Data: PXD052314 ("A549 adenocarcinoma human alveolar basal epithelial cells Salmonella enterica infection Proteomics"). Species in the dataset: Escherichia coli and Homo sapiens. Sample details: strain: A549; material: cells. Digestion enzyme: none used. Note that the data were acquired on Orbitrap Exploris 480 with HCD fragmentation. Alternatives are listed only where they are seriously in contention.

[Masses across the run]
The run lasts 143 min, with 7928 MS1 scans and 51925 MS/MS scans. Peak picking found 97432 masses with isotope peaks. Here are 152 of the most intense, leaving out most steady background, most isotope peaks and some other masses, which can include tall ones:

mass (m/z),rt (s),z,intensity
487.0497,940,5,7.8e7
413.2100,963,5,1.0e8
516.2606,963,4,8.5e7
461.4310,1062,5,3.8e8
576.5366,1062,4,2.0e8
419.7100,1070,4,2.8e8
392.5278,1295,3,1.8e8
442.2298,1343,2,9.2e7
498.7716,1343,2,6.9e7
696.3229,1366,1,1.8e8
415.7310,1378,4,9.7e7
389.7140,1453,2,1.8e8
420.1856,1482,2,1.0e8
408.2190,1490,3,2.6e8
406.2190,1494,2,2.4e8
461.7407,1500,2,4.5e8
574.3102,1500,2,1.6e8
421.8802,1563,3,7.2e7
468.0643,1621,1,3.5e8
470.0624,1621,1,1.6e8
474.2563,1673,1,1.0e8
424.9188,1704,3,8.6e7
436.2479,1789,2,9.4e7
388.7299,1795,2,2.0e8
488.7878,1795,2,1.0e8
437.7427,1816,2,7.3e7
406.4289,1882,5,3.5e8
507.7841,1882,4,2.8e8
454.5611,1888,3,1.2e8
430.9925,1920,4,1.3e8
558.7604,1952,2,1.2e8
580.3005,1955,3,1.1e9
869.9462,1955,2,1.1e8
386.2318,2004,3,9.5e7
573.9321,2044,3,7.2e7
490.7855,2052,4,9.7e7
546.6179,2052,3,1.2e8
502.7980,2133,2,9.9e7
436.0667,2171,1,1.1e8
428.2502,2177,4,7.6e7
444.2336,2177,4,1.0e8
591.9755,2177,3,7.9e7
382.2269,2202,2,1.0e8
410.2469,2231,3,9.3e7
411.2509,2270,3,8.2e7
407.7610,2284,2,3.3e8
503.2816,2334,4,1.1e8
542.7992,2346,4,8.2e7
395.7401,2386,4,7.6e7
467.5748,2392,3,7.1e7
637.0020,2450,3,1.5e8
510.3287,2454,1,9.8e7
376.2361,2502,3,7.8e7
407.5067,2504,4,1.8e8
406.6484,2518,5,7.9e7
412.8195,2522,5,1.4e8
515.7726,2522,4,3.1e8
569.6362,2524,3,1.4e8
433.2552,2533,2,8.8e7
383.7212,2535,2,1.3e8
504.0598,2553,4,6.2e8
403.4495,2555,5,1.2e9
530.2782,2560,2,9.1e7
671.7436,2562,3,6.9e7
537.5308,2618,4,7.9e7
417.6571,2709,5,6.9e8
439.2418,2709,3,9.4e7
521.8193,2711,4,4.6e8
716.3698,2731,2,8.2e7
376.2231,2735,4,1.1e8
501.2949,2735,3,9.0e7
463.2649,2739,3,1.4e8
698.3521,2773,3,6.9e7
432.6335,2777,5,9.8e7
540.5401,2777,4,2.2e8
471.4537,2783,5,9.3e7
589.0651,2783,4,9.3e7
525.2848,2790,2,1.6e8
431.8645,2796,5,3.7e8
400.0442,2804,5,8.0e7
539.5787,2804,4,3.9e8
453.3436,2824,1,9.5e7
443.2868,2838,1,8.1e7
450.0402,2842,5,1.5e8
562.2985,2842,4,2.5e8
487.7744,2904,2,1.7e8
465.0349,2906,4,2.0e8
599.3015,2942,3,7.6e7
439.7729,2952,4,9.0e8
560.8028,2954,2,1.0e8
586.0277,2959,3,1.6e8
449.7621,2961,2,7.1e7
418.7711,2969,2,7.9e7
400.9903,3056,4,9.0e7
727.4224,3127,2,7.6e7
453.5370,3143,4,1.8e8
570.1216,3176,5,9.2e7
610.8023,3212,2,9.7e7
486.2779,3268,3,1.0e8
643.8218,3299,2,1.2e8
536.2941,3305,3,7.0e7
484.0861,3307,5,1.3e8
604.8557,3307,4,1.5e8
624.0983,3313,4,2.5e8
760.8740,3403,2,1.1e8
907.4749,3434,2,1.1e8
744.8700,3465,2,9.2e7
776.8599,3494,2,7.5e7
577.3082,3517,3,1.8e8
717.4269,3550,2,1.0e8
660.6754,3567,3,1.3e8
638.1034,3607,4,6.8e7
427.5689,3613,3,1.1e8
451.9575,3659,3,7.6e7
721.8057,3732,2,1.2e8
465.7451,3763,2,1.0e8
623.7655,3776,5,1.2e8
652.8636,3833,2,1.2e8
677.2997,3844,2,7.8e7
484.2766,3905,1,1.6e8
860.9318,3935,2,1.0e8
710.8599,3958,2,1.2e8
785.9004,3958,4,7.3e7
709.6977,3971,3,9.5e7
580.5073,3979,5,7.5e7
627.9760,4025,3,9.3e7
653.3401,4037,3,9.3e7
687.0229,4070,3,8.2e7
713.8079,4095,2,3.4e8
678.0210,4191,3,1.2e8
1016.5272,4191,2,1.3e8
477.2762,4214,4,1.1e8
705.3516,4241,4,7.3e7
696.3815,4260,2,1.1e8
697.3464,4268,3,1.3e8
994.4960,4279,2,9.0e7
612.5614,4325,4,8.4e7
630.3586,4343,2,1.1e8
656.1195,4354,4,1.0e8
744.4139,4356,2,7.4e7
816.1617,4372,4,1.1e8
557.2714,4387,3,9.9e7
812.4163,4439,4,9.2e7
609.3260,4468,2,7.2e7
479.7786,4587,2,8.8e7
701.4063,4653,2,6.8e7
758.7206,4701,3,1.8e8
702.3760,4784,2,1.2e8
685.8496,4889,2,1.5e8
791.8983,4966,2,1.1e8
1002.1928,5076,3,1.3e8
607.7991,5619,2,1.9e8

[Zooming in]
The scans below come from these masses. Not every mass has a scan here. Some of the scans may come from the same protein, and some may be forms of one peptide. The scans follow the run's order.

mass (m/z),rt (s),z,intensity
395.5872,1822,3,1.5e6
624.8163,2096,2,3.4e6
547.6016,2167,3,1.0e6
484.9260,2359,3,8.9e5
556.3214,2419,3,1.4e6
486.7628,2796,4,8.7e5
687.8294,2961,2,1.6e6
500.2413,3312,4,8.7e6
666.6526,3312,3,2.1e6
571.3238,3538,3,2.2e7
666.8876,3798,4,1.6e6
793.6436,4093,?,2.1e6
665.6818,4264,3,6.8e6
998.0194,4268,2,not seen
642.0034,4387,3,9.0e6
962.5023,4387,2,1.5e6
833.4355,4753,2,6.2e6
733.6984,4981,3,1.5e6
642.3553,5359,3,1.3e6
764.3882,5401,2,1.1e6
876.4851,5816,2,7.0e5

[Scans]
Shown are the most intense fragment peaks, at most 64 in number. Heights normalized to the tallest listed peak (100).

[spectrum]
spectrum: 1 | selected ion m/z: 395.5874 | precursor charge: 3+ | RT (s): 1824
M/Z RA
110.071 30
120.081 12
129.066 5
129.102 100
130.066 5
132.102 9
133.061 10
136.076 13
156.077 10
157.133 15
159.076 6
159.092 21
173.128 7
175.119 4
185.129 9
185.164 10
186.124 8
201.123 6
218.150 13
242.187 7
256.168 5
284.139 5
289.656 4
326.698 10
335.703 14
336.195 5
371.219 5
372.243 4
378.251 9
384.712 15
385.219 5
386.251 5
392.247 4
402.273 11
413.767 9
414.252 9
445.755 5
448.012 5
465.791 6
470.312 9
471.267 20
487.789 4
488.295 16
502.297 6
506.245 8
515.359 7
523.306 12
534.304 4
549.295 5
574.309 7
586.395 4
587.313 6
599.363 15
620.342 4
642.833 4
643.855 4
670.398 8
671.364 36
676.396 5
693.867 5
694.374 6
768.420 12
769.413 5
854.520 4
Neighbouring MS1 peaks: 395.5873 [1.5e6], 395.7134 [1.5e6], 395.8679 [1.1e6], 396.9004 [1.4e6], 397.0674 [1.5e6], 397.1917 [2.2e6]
Best hit: SRGIGKAIALKA (0.98)
Explained peaks:
y2-NH3	201.12
y2	218.15
AIA internal	256.17
b3-NH3	284.14
b7-H2O^2	326.70
b7^2	335.70
y8^2	386.25
b8^2	392.25
y4	402.27
b4	414.25
b5	471.27
y5	515.36
y6	586.40
b6	599.36
b7	670.40
b9	854.52

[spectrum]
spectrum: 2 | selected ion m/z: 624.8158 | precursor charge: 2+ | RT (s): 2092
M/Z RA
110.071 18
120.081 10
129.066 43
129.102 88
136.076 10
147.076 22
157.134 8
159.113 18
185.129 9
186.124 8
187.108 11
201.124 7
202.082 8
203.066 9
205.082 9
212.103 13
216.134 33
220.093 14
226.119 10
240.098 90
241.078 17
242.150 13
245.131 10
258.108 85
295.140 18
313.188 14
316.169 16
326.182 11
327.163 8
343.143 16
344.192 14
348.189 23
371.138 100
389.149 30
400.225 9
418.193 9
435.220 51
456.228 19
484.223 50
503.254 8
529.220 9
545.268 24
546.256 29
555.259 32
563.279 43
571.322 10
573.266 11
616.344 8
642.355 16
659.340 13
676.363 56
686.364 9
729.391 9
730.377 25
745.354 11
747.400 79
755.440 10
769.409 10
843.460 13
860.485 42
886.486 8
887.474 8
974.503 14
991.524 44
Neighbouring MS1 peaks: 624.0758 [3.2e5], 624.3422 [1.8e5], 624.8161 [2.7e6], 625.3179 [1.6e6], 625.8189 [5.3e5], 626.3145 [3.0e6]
Best hit: EQMLAIQSKNS (0.99)
Explained peaks:
LA-CO internal	157.13
LA internal	185.13
y2-H2O	202.08
y2-NH3	203.07
SK internal	216.13
y2	220.09
b2-H2O	240.10
IQ internal	242.15
ML internal	245.13
b2	258.11
AIQ internal	313.19
MLA internal	316.17
QSK-H2O internal	326.18
QSK internal	344.19
y3	348.19
b3-H2O	371.14
b3	389.15
y4-NH3	418.19
y4	435.22
b4-H2O	484.22
y5-H2O	545.27
y5-NH3	546.26
b5-H2O	555.26
y5	563.28
b5	573.27
y6-NH3	659.34
y6	676.36
y7-H2O	729.39
y7-NH3	730.38
y7	747.40
y8-NH3	843.46
y8	860.49
y9-NH3	974.50
y9	991.52

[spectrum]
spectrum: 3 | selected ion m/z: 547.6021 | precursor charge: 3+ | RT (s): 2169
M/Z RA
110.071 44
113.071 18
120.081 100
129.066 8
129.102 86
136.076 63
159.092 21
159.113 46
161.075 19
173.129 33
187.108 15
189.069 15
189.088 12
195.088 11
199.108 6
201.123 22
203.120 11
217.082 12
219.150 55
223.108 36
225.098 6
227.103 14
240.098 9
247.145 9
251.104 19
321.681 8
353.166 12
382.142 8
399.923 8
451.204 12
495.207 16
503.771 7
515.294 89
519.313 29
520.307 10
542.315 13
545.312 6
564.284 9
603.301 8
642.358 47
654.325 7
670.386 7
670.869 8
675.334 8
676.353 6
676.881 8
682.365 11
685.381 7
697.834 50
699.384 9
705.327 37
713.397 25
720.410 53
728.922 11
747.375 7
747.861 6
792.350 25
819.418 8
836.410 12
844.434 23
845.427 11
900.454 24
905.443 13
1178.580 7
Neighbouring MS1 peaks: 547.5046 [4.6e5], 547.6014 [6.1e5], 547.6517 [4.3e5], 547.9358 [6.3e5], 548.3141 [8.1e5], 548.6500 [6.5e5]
Best hit: FVSEGDGGRLKPESY (0.90)
Explained peaks:
Imm-F	120.08
Imm-Y	136.08
a2	219.15
b2	247.15
y2-H2O	251.10
y4	495.21
y9^2	503.77
y12^2	654.33
y13^2	697.83
y14^2	747.38
y11	1178.58

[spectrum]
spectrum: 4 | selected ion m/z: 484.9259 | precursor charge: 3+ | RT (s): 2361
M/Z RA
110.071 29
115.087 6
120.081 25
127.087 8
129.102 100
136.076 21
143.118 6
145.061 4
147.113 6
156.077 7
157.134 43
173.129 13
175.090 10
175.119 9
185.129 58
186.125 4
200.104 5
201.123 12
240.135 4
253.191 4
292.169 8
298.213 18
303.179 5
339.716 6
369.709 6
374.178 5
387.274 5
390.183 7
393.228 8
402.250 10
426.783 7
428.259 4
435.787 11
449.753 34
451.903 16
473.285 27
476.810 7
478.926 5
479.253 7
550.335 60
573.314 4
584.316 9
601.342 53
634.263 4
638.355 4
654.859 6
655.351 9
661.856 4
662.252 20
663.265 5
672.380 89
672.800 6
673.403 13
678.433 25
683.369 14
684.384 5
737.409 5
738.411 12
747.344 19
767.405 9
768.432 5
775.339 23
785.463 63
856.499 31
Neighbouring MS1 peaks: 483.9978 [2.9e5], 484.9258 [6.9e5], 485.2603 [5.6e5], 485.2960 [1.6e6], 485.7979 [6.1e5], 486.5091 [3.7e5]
Best hit: SGERECLKYRLV (0.99)
Explained peaks:
Imm-Y	136.08
b2	145.06
y5^2	339.72
y3	387.27
precursor-H2O^3	478.93
precursor-NH3^3	479.25
y4	550.34
a6	634.26
y10^2	654.86
b6	662.25
y5	678.43
y11^2	683.37
a7	747.34
b7	775.34
Likely also present: LALAQAVQR (2+, m/z 485.30): y1 175.12, b2 185.13, b3 298.21, y2 303.18, y4 473.29, y5 601.34, y6 672.38, y7 785.46, y8 856.50

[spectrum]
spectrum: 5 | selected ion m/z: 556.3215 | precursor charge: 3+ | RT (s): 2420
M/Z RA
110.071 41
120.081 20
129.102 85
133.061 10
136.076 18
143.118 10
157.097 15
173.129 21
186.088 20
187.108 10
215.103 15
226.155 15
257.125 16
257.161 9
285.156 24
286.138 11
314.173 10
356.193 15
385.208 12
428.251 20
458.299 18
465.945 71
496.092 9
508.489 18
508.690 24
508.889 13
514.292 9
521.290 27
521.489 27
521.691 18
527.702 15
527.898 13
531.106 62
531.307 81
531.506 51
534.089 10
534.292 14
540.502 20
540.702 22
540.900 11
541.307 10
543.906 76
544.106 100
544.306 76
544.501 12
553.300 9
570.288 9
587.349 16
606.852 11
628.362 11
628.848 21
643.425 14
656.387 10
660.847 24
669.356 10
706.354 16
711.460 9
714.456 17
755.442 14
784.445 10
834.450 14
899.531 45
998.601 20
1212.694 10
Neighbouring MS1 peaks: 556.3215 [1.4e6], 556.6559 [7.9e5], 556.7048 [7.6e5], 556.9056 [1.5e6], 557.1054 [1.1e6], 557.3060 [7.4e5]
Best hit: VGQAVDVVGQAGKPKTI (0.99)
Explained peaks:
a2	129.10
b2	157.10
GQA internal	257.13
a3	257.16
b3	285.16
AVD internal	286.14
VDV internal	314.17
b4	356.19
AVDV internal	385.21
y4	458.30
b6	570.29
y12^2	606.85
y13^2	656.39
b7	669.36
y7	714.46
y16^2	784.45
y9	899.53
y10	998.60
y12	1212.69

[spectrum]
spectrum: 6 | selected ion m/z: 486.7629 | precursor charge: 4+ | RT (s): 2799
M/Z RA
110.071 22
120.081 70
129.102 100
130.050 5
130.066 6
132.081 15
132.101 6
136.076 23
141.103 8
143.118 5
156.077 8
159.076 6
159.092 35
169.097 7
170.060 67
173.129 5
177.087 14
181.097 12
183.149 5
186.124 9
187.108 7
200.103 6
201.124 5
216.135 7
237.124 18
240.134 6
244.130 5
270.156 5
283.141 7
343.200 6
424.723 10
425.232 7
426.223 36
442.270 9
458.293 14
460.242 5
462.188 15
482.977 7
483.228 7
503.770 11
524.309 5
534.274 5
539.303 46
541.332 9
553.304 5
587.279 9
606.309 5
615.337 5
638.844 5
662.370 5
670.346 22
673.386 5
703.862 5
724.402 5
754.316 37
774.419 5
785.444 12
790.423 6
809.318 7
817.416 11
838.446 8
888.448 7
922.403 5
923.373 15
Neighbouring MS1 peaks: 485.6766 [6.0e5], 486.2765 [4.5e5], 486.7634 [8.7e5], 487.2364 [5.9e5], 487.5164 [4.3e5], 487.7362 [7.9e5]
Best hit: KDVVVQKQMAFMLGRHG (0.99)
Explained peaks:
Imm-H	110.07
Imm-F	120.08
a2	216.14
b2	244.13
y5^2	270.16
b3	343.20
b4-NH3	425.23
y4	426.22
b4	442.27
b5-NH3	524.31
y5	539.30
b5	541.33
y6	670.35
y7	817.42
y8	888.45

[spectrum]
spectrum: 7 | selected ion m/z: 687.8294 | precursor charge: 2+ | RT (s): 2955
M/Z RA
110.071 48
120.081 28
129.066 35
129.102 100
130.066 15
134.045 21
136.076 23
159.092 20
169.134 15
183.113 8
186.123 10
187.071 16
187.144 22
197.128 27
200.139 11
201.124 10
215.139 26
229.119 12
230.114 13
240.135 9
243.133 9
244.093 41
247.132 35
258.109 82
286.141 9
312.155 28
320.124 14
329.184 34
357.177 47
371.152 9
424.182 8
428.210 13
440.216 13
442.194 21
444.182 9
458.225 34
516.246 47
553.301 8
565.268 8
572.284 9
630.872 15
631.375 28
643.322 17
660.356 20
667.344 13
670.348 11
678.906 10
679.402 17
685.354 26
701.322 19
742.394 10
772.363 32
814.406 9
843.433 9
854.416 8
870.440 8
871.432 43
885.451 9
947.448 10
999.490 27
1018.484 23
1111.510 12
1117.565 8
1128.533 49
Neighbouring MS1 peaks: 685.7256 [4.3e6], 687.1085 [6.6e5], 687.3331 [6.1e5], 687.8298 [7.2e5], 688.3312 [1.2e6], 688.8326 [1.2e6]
Best hit: AGEVAKEWQELD (0.99)
Explained peaks:
b2	129.07
y1	134.05
Imm-W	159.09
y2-H2O	229.12
a3	230.11
y2	247.13
b3	258.11
GEV internal	286.14
a4	329.18
b4	357.18
b5	428.21
KEWQ internal	572.28
b7-H2O	667.34
b7	685.35
a8	843.43
b8	871.43
y7	947.45
b9	999.49
y8	1018.48
b10-NH3	1111.51
b10	1128.53

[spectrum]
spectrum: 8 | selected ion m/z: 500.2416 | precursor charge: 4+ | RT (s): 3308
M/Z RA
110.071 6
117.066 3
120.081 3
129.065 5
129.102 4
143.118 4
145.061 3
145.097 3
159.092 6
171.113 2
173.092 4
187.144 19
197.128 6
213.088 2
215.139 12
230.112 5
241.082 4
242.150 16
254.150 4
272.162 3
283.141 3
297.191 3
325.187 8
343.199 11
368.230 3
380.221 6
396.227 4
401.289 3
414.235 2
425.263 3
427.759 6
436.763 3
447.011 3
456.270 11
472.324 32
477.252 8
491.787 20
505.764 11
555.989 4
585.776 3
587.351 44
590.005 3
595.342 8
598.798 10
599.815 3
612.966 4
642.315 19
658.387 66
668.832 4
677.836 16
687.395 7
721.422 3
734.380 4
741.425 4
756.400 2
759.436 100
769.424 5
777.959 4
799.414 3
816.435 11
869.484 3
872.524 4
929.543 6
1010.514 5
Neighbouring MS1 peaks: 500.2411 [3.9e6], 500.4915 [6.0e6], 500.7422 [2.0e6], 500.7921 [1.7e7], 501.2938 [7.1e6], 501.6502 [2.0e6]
Best hit: GSQEELASWGHEYVRHL (0.99)
Explained peaks:
Imm-H	110.07
a2	117.07
b2	145.06
Imm-W	159.09
y3	425.26
y7^2	477.25
y8^2	505.76
y9^2	598.80
y10^2	642.32
y11-H2O^2	668.83
y11^2	677.84
y5	687.40
y12^2	734.38
y6-NH3	799.41
y6	816.44
y8	1010.51
Likely also present: AGLTADARLL (2+, m/z 500.79): b2 129.07, b3 242.15, b4 343.20, y3 401.29, b5 414.24, y4 472.32, y5 587.35, y6 658.39, b8 756.40, y7 759.44, b9 869.48, y8 872.52, y9 929.54

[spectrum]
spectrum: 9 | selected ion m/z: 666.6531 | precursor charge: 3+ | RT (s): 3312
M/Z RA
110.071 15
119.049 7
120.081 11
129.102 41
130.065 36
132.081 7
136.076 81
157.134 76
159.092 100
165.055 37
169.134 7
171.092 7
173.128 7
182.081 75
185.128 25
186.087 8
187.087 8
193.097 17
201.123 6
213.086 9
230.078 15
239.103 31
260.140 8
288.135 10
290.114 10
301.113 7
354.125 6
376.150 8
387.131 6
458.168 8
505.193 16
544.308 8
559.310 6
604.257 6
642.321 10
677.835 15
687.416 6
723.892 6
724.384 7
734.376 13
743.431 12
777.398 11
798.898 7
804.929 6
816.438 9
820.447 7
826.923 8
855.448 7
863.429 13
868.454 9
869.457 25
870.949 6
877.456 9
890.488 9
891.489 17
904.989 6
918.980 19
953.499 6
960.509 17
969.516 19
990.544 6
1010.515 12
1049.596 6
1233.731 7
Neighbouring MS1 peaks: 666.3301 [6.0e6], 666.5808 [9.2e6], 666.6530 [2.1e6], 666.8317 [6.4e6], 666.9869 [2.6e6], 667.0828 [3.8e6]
Same neutral mass as scan 8, in a different charge state and at about the same time. Recurring here: scan 8's y6, y8, y10^2, y11^2 and y12^2.
Best hit: GSQEELASWGHEYVRHL (0.99)
Explained peaks:
Imm-H	110.07
Imm-Y	136.08
Imm-W	159.09
y10^2	642.32
y11^2	677.84
y12^2	734.38
y13^2	798.90
y6	816.44
y14^2	863.43
y7	953.50
y8	1010.52

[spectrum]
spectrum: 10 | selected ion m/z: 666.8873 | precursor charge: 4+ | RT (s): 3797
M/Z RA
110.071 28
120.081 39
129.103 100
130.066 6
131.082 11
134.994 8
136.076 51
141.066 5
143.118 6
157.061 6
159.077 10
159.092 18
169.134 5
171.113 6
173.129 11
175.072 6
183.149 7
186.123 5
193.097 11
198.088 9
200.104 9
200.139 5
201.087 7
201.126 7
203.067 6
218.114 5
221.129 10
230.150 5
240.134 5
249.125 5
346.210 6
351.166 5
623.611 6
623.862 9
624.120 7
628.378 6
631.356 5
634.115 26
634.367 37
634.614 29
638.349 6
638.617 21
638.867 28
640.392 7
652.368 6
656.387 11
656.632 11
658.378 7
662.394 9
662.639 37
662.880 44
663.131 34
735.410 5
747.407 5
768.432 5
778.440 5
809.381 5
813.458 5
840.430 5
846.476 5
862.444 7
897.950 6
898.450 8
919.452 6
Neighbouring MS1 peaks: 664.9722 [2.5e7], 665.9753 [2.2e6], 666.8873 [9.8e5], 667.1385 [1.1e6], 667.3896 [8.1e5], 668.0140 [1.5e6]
Best hit: no peptide assigned

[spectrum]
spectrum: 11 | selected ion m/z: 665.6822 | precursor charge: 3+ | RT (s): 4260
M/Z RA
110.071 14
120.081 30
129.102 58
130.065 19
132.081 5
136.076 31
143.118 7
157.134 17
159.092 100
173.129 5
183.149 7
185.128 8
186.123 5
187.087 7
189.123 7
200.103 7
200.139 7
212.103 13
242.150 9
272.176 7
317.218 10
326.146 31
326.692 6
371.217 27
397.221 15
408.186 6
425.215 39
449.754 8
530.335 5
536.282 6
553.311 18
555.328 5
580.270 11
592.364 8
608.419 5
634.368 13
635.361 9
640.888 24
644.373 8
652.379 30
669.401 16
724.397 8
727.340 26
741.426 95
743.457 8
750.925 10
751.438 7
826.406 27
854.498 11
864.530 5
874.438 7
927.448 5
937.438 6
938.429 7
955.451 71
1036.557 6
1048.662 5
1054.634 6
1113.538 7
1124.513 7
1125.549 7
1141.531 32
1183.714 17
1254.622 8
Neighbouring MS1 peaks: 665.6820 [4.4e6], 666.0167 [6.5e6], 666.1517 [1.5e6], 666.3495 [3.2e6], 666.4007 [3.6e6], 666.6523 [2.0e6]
Best hit: KNSSYFVEWIPNNVKVA (0.99)
Explained peaks:
Imm-F	120.08
Imm-Y	136.08
Imm-W	159.09
y2	189.12
b4-H2O^2	200.10
PN internal	212.10
y3	317.22
PNN internal	326.15
y7^2	371.22
WIP internal	397.22
PNNV internal	425.22
y5	530.34
PNNVK internal	553.31
b5	580.27
y6	644.37
PNNVKV internal	652.38
y7-NH3	724.40
b6	727.34
y7	741.43
b7	826.41
b8-H2O	937.44
b8-NH3	938.43
b8	955.45
a9	1113.54
b9-NH3	1124.51
b9	1141.53
b10	1254.62

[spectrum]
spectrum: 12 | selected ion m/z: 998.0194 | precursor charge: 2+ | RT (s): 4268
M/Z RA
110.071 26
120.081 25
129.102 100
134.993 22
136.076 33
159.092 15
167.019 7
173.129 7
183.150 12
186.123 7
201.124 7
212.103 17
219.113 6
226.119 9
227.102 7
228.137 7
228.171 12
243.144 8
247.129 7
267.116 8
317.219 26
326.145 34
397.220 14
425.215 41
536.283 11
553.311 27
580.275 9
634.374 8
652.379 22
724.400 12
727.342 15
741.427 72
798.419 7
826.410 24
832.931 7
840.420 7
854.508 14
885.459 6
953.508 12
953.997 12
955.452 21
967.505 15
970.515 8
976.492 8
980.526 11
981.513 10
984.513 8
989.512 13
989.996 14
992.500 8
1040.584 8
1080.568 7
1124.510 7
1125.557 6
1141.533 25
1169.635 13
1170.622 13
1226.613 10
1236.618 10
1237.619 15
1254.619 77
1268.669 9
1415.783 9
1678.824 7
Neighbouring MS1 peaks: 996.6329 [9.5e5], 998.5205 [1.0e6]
Same neutral mass as scan 11, in a different charge state and at about the same time. Recurring here: scan 11's b5, b6, b7, b8, b9, b10, y3 and y7.
Best hit: KNSSYFVEWIPNNVKVA (0.99)
Explained peaks:
Imm-F	120.08
Imm-Y	136.08
Imm-W	159.09
PN internal	212.10
b2-NH3	226.12
VK internal	228.17
b2	243.14
y3	317.22
PNN internal	326.15
PNNV internal	425.22
PNNVK internal	553.31
b5	580.28
PNNVKV internal	652.38
y7-NH3	724.40
b6	727.34
y7	741.43
a7	798.42
b7	826.41
y8	854.51
b8	955.45
precursor-NH3^2	989.51
y9	1040.58
b9-NH3	1124.51
b9	1141.53
y10	1169.64
b10	1254.62
b14	1678.82

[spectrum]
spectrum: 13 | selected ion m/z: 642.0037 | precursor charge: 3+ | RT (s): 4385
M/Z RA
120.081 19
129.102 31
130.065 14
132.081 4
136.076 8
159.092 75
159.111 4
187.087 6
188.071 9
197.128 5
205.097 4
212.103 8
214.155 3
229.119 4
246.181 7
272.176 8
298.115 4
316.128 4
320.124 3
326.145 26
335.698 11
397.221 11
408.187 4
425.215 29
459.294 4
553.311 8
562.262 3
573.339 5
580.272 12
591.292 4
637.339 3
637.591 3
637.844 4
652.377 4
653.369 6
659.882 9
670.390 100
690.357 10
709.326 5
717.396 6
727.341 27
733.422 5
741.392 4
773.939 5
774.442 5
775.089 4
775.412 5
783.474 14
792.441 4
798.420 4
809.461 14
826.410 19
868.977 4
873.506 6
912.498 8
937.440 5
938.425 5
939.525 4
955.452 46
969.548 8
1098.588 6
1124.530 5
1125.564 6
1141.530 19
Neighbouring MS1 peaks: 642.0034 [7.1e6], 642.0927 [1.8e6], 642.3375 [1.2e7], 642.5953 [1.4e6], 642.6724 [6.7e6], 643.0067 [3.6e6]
Compared with scan 12, the neutral mass is about 71.03 Da lighter. Recurring here: that scan's b5, b6, b7, b8 and b9. Moved by the same mass: that scan's y3 to 246.18 (y2 here), y7 to 670.39 (y6 here), y8 to 783.47 (y7 here), y9 to 969.55 (y8 here), y10 to 1098.59 (y9 here).
Best hit: KNSSYFVEWIPNNVKV (0.99)
Explained peaks:
Imm-F	120.08
Imm-Y	136.08
Imm-W	159.09
PN internal	212.10
VE internal	229.12
y2	246.18
EW internal	316.13
PNN internal	326.15
y6^2	335.70
WIP internal	397.22
PNNV internal	425.22
y4	459.29
PNNVK internal	553.31
b5-H2O	562.26
y5	573.34
b5	580.27
y6-NH3	653.37
y6	670.39
b6-H2O	709.33
b6	727.34
y7	783.47
a7	798.42
b7	826.41
b8-H2O	937.44
b8-NH3	938.43
b8	955.45
y8	969.55
y9	1098.59
b9	1141.53

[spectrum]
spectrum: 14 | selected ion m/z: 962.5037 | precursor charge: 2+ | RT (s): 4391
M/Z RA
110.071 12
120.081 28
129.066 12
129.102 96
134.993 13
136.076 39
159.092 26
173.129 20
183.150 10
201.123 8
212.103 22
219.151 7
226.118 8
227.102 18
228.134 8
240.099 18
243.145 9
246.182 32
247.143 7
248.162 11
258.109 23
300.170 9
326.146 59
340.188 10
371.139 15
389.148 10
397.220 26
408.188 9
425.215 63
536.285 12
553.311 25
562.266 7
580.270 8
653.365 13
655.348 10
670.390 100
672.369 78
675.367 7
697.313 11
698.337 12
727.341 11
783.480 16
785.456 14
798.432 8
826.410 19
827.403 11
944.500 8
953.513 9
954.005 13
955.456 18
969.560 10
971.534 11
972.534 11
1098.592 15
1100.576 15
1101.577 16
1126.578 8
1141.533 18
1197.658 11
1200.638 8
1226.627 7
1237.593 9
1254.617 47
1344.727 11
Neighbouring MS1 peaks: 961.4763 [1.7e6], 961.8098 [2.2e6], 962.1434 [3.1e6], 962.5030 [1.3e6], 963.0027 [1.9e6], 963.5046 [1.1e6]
The same neutral mass as scan 13, at another charge and at about the same time. Shared peaks include scan 13's b7, b8, b9, y2, y6, y7, y8 and y9.
Best hit: KNSSYFVEWIPNNVKV (0.99)
Explained peaks:
Imm-F	120.08
Imm-Y	136.08
Imm-W	159.09
b2-NH3	226.12
b2	243.15
y2	246.18
PNN internal	326.15
PNNV internal	425.22
PNNVK internal	553.31
b5-H2O	562.27
b5	580.27
y6-NH3	653.37
y6	670.39
b6	727.34
y7	783.48
b7	826.41
b8	955.46
y8	969.56
y9	1098.59
b9	1141.53
y10	1197.66
a10	1226.63
b10-NH3	1237.59
b10	1254.62
y11	1344.73

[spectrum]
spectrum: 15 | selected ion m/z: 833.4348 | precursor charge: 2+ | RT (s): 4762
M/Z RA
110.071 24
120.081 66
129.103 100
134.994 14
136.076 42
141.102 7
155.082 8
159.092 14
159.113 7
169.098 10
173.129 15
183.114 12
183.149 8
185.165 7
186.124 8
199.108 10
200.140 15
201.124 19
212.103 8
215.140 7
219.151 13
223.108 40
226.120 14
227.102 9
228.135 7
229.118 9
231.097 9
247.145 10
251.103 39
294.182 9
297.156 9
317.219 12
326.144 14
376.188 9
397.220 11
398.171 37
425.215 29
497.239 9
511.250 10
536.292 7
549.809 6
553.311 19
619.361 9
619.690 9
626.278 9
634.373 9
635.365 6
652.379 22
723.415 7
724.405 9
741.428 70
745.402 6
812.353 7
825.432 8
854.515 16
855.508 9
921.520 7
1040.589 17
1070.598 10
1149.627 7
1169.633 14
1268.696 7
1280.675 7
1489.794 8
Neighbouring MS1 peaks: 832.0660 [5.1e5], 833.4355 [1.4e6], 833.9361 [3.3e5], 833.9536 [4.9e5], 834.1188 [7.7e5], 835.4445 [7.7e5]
Relative to scan 12, the neutral mass is about 329.17 Da lighter. The peaks in common include scan 12's y3, y7, y8, y9 and y10. Moved by the same mass: scan 12's b5 to 251.10 (b2 here), b6 to 398.17 (b3 here), b7 to 497.24 (b4 here), b8 to 626.28 (b5 here), b9 to 812.35 (b6 here).
Best hit: SYFVEWIPNNVKVA (0.99)
Explained peaks:
Imm-F	120.08
Imm-Y	136.08
Imm-W	159.09
VE-CO internal	201.12
PN internal	212.10
FV-CO internal	219.15
a2	223.11
VE internal	229.12
FV internal	247.15
b2	251.10
y3	317.22
PNN internal	326.14
FVE internal	376.19
b3	398.17
PNNV internal	425.22
b4	497.24
PNNVK internal	553.31
b5	626.28
PNNVKV internal	652.38
y7-NH3	724.41
y7	741.43
b6	812.35
y8	854.52
y9	1040.59
y10	1169.63
y11	1268.70

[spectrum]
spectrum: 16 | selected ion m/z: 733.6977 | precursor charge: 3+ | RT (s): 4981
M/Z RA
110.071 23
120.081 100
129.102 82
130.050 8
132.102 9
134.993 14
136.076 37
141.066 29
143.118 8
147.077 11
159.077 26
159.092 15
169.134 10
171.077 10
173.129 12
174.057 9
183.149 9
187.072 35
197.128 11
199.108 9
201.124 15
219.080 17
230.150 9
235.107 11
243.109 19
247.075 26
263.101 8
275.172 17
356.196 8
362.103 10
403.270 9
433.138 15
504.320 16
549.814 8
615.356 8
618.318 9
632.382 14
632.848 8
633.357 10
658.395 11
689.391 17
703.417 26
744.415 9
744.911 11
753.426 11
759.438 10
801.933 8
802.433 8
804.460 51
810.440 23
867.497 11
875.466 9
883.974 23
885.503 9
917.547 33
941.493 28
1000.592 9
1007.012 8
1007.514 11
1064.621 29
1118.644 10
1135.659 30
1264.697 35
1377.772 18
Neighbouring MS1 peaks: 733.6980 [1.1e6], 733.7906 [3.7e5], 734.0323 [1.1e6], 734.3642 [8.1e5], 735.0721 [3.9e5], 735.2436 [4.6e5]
Best hit: ADMDFNQLEAFLTAQTKKQ (0.99)
Explained peaks:
Imm-F	120.08
y1-NH3	130.05
y1	147.08
a2	159.08
b2	187.07
DM-CO internal	219.08
TK internal	230.15
DF-CO internal	235.11
NQ internal	243.11
DM internal	247.08
DF internal	263.10
y2	275.17
NQL internal	356.20
DMD internal	362.10
y3	403.27
b4	433.14
y4	504.32
y5-NH3	615.36
y5	632.38
y11^2	632.85
y12^2	689.39
y6	703.42
y13-H2O^2	744.42
y13-NH3^2	744.91
y13^2	753.43
y14-NH3^2	801.93
y14-NH3^2+i	802.43
y7	804.46
y14^2	810.44
y15-NH3^2	875.47
y15^2	883.97
y8	917.55
y16^2	941.49
y17^2	1007.01
y17^2+i	1007.51
y9	1064.62
y10	1135.66
y11	1264.70
y12	1377.77

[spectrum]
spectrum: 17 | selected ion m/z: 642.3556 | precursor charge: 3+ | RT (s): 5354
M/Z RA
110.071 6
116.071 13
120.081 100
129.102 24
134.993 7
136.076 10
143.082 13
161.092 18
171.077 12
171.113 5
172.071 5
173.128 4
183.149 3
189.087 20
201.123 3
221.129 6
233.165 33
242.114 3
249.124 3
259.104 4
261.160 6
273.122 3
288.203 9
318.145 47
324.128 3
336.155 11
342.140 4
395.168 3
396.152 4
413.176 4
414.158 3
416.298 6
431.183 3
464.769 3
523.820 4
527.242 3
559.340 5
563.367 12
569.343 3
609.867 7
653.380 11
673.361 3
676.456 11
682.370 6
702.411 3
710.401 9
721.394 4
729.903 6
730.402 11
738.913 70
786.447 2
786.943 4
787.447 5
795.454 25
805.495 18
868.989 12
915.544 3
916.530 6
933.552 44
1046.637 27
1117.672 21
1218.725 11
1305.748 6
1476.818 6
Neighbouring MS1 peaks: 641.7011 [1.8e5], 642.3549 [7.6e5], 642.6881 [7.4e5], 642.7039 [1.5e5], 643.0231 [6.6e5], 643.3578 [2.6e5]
Best hit: STFIGNSTAIQELFKRI (0.99)
Explained peaks:
Imm-F	120.08
a2	161.09
b2-H2O	171.08
IG internal	171.11
GN internal	172.07
b2	189.09
TF-CO internal	221.13
FI-CO internal	233.17
TF internal	249.12
GNS internal	259.10
FI internal	261.16
y2	288.20
b3-H2O	318.15
b3	336.16
y3	416.30
y8^2	523.82
y9^2	559.34
y4	563.37
y10^2	609.87
y11^2	653.38
y5	676.46
y12^2	710.40
y13-H2O^2	729.90
y13-NH3^2	730.40
y13^2	738.91
y14-H2O^2	786.45
y14-NH3^2	786.94
y14-NH3^2+i	787.45
y14^2	795.45
y6	805.50
y15^2	868.99
y7-H2O	915.54
y7-NH3	916.53
y7	933.55
y8	1046.64
y9	1117.67
y10	1218.73
y11	1305.75
y13	1476.82

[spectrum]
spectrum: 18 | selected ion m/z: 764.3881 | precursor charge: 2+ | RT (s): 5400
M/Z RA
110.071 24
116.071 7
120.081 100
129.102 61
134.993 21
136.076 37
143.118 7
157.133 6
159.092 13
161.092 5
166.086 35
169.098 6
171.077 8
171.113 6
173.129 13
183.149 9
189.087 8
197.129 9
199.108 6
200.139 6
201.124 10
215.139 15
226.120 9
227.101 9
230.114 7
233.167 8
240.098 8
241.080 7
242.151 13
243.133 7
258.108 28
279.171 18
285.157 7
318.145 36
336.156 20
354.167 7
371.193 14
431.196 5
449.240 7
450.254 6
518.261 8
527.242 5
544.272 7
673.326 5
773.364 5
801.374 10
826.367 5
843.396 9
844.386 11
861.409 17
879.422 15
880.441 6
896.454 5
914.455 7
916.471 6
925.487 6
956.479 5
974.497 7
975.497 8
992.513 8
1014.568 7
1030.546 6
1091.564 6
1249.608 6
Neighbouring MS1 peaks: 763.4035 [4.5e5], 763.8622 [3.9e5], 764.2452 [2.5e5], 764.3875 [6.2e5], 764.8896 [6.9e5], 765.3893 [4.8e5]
Against scan 17, this peptide measures about 397.28 Da lighter. The peaks in common include scan 17's b2 and b3. Shifted by that mass: that scan's y4 to 166.09 (y1 here), y5 to 279.17 (y2 here).
Best hit: STFIGNSTAIQELF (0.99)
Explained peaks:
Imm-F	120.08
a2	161.09
y1	166.09
b2-H2O	171.08
b2	189.09
y2	279.17
IGN internal	285.16
b3-H2O	318.15
b3	336.16
IQE internal	371.19
b4	449.24
y4-H2O	518.26
b9-H2O	861.41
b9	879.42
b10-H2O	974.50
b10-H2O+i	975.50
b10	992.51
b12	1249.61

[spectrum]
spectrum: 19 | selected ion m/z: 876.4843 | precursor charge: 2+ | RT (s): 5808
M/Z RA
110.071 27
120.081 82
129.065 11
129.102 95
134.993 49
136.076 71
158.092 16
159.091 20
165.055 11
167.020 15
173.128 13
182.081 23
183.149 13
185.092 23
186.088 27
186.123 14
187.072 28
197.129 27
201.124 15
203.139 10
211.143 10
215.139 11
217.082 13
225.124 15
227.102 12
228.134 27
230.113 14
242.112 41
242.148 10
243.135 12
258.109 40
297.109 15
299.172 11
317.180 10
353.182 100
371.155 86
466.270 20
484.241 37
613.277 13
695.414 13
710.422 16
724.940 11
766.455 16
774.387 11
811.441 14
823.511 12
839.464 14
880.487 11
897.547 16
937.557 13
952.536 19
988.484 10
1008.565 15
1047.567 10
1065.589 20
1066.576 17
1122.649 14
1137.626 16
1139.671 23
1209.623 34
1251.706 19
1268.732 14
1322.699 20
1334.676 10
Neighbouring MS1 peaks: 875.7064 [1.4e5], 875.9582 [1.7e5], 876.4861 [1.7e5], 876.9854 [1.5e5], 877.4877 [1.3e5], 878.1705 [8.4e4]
Best hit: (ac)-AAGELEGGKPLSGLLNAL (0.99)
Explained peaks:
b2	185.09
y2	203.14
b3	242.11
AGE internal	258.11
y3-H2O	299.17
y3	317.18
b4	371.16
b5	484.24
b6	613.28
y17-NH3^2	811.44
y9	897.55
b11-H2O	1047.57
y12-NH3	1122.65
y12	1139.67
b13	1209.62
y13-NH3	1251.71
y13	1268.73
b14	1322.70

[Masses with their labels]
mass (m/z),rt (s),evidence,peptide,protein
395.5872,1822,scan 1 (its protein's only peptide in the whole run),SRGIGKAIALKA,HSDL2 (rests on one peptide)
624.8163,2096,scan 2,EQMLAIQSKNS,TUBB3 (or a close relative)
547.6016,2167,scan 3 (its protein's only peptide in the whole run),FVSEGDGGRLKPESY,PDCD4 (rests on one peptide)
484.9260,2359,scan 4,SGERECLKYRLV,PSMD2
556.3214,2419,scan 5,VGQAVDVVGQAGKPKTI,PSMD2
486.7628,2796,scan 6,KDVVVQKQMAFMLGRHG,PSMD2
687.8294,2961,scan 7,AGEVAKEWQELD,PSMD2
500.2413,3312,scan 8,GSQEELASWGHEYVRHL,PSMD2
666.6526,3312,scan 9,GSQEELASWGHEYVRHL,PSMD2
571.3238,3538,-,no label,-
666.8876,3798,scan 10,no label,-
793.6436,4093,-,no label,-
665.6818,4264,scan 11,KNSSYFVEWIPNNVKVA,TUBB3 (or a close relative)
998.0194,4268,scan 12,KNSSYFVEWIPNNVKVA,TUBB3 (or a close relative)
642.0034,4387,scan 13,KNSSYFVEWIPNNVKV,TUBB3 (or a close relative)
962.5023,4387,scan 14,KNSSYFVEWIPNNVKV,TUBB3 (or a close relative)
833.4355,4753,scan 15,SYFVEWIPNNVKVA,TUBB3 (or a close relative)
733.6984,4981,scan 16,ADMDFNQLEAFLTAQTKKQ,COMMD1
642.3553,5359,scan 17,STFIGNSTAIQELFKRI,TUBB3 (or a close relative)
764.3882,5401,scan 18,STFIGNSTAIQELF,TUBB3 (or a close relative)
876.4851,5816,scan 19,(ac)-AAGELEGGKPLSGLLNAL,COMMD1

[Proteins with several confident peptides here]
- Scans 2, 11, 12, 13, 14, 15, 17 and 18: 6 peptides of Tubulin beta-3 chain (TUBB3, Q13509). These scans cover residues 328-352 and 365-381 of its 450 residues. Each could also come from a close relative.
- Scans 4, 5, 6, 7, 8 and 9: 5 peptides of 26S proteasome non-ATPase regulatory subunit 2 (PSMD2, Q13200). These scans cover residues 134-174, 286-302 and 846-862 of its 908 residues.
- Scans 16 and 19: 2 peptides of COMM domain-containing protein 1 (COMMD1, Q8N668). These scans cover residues 2-19 and 65-83 of its 190 residues.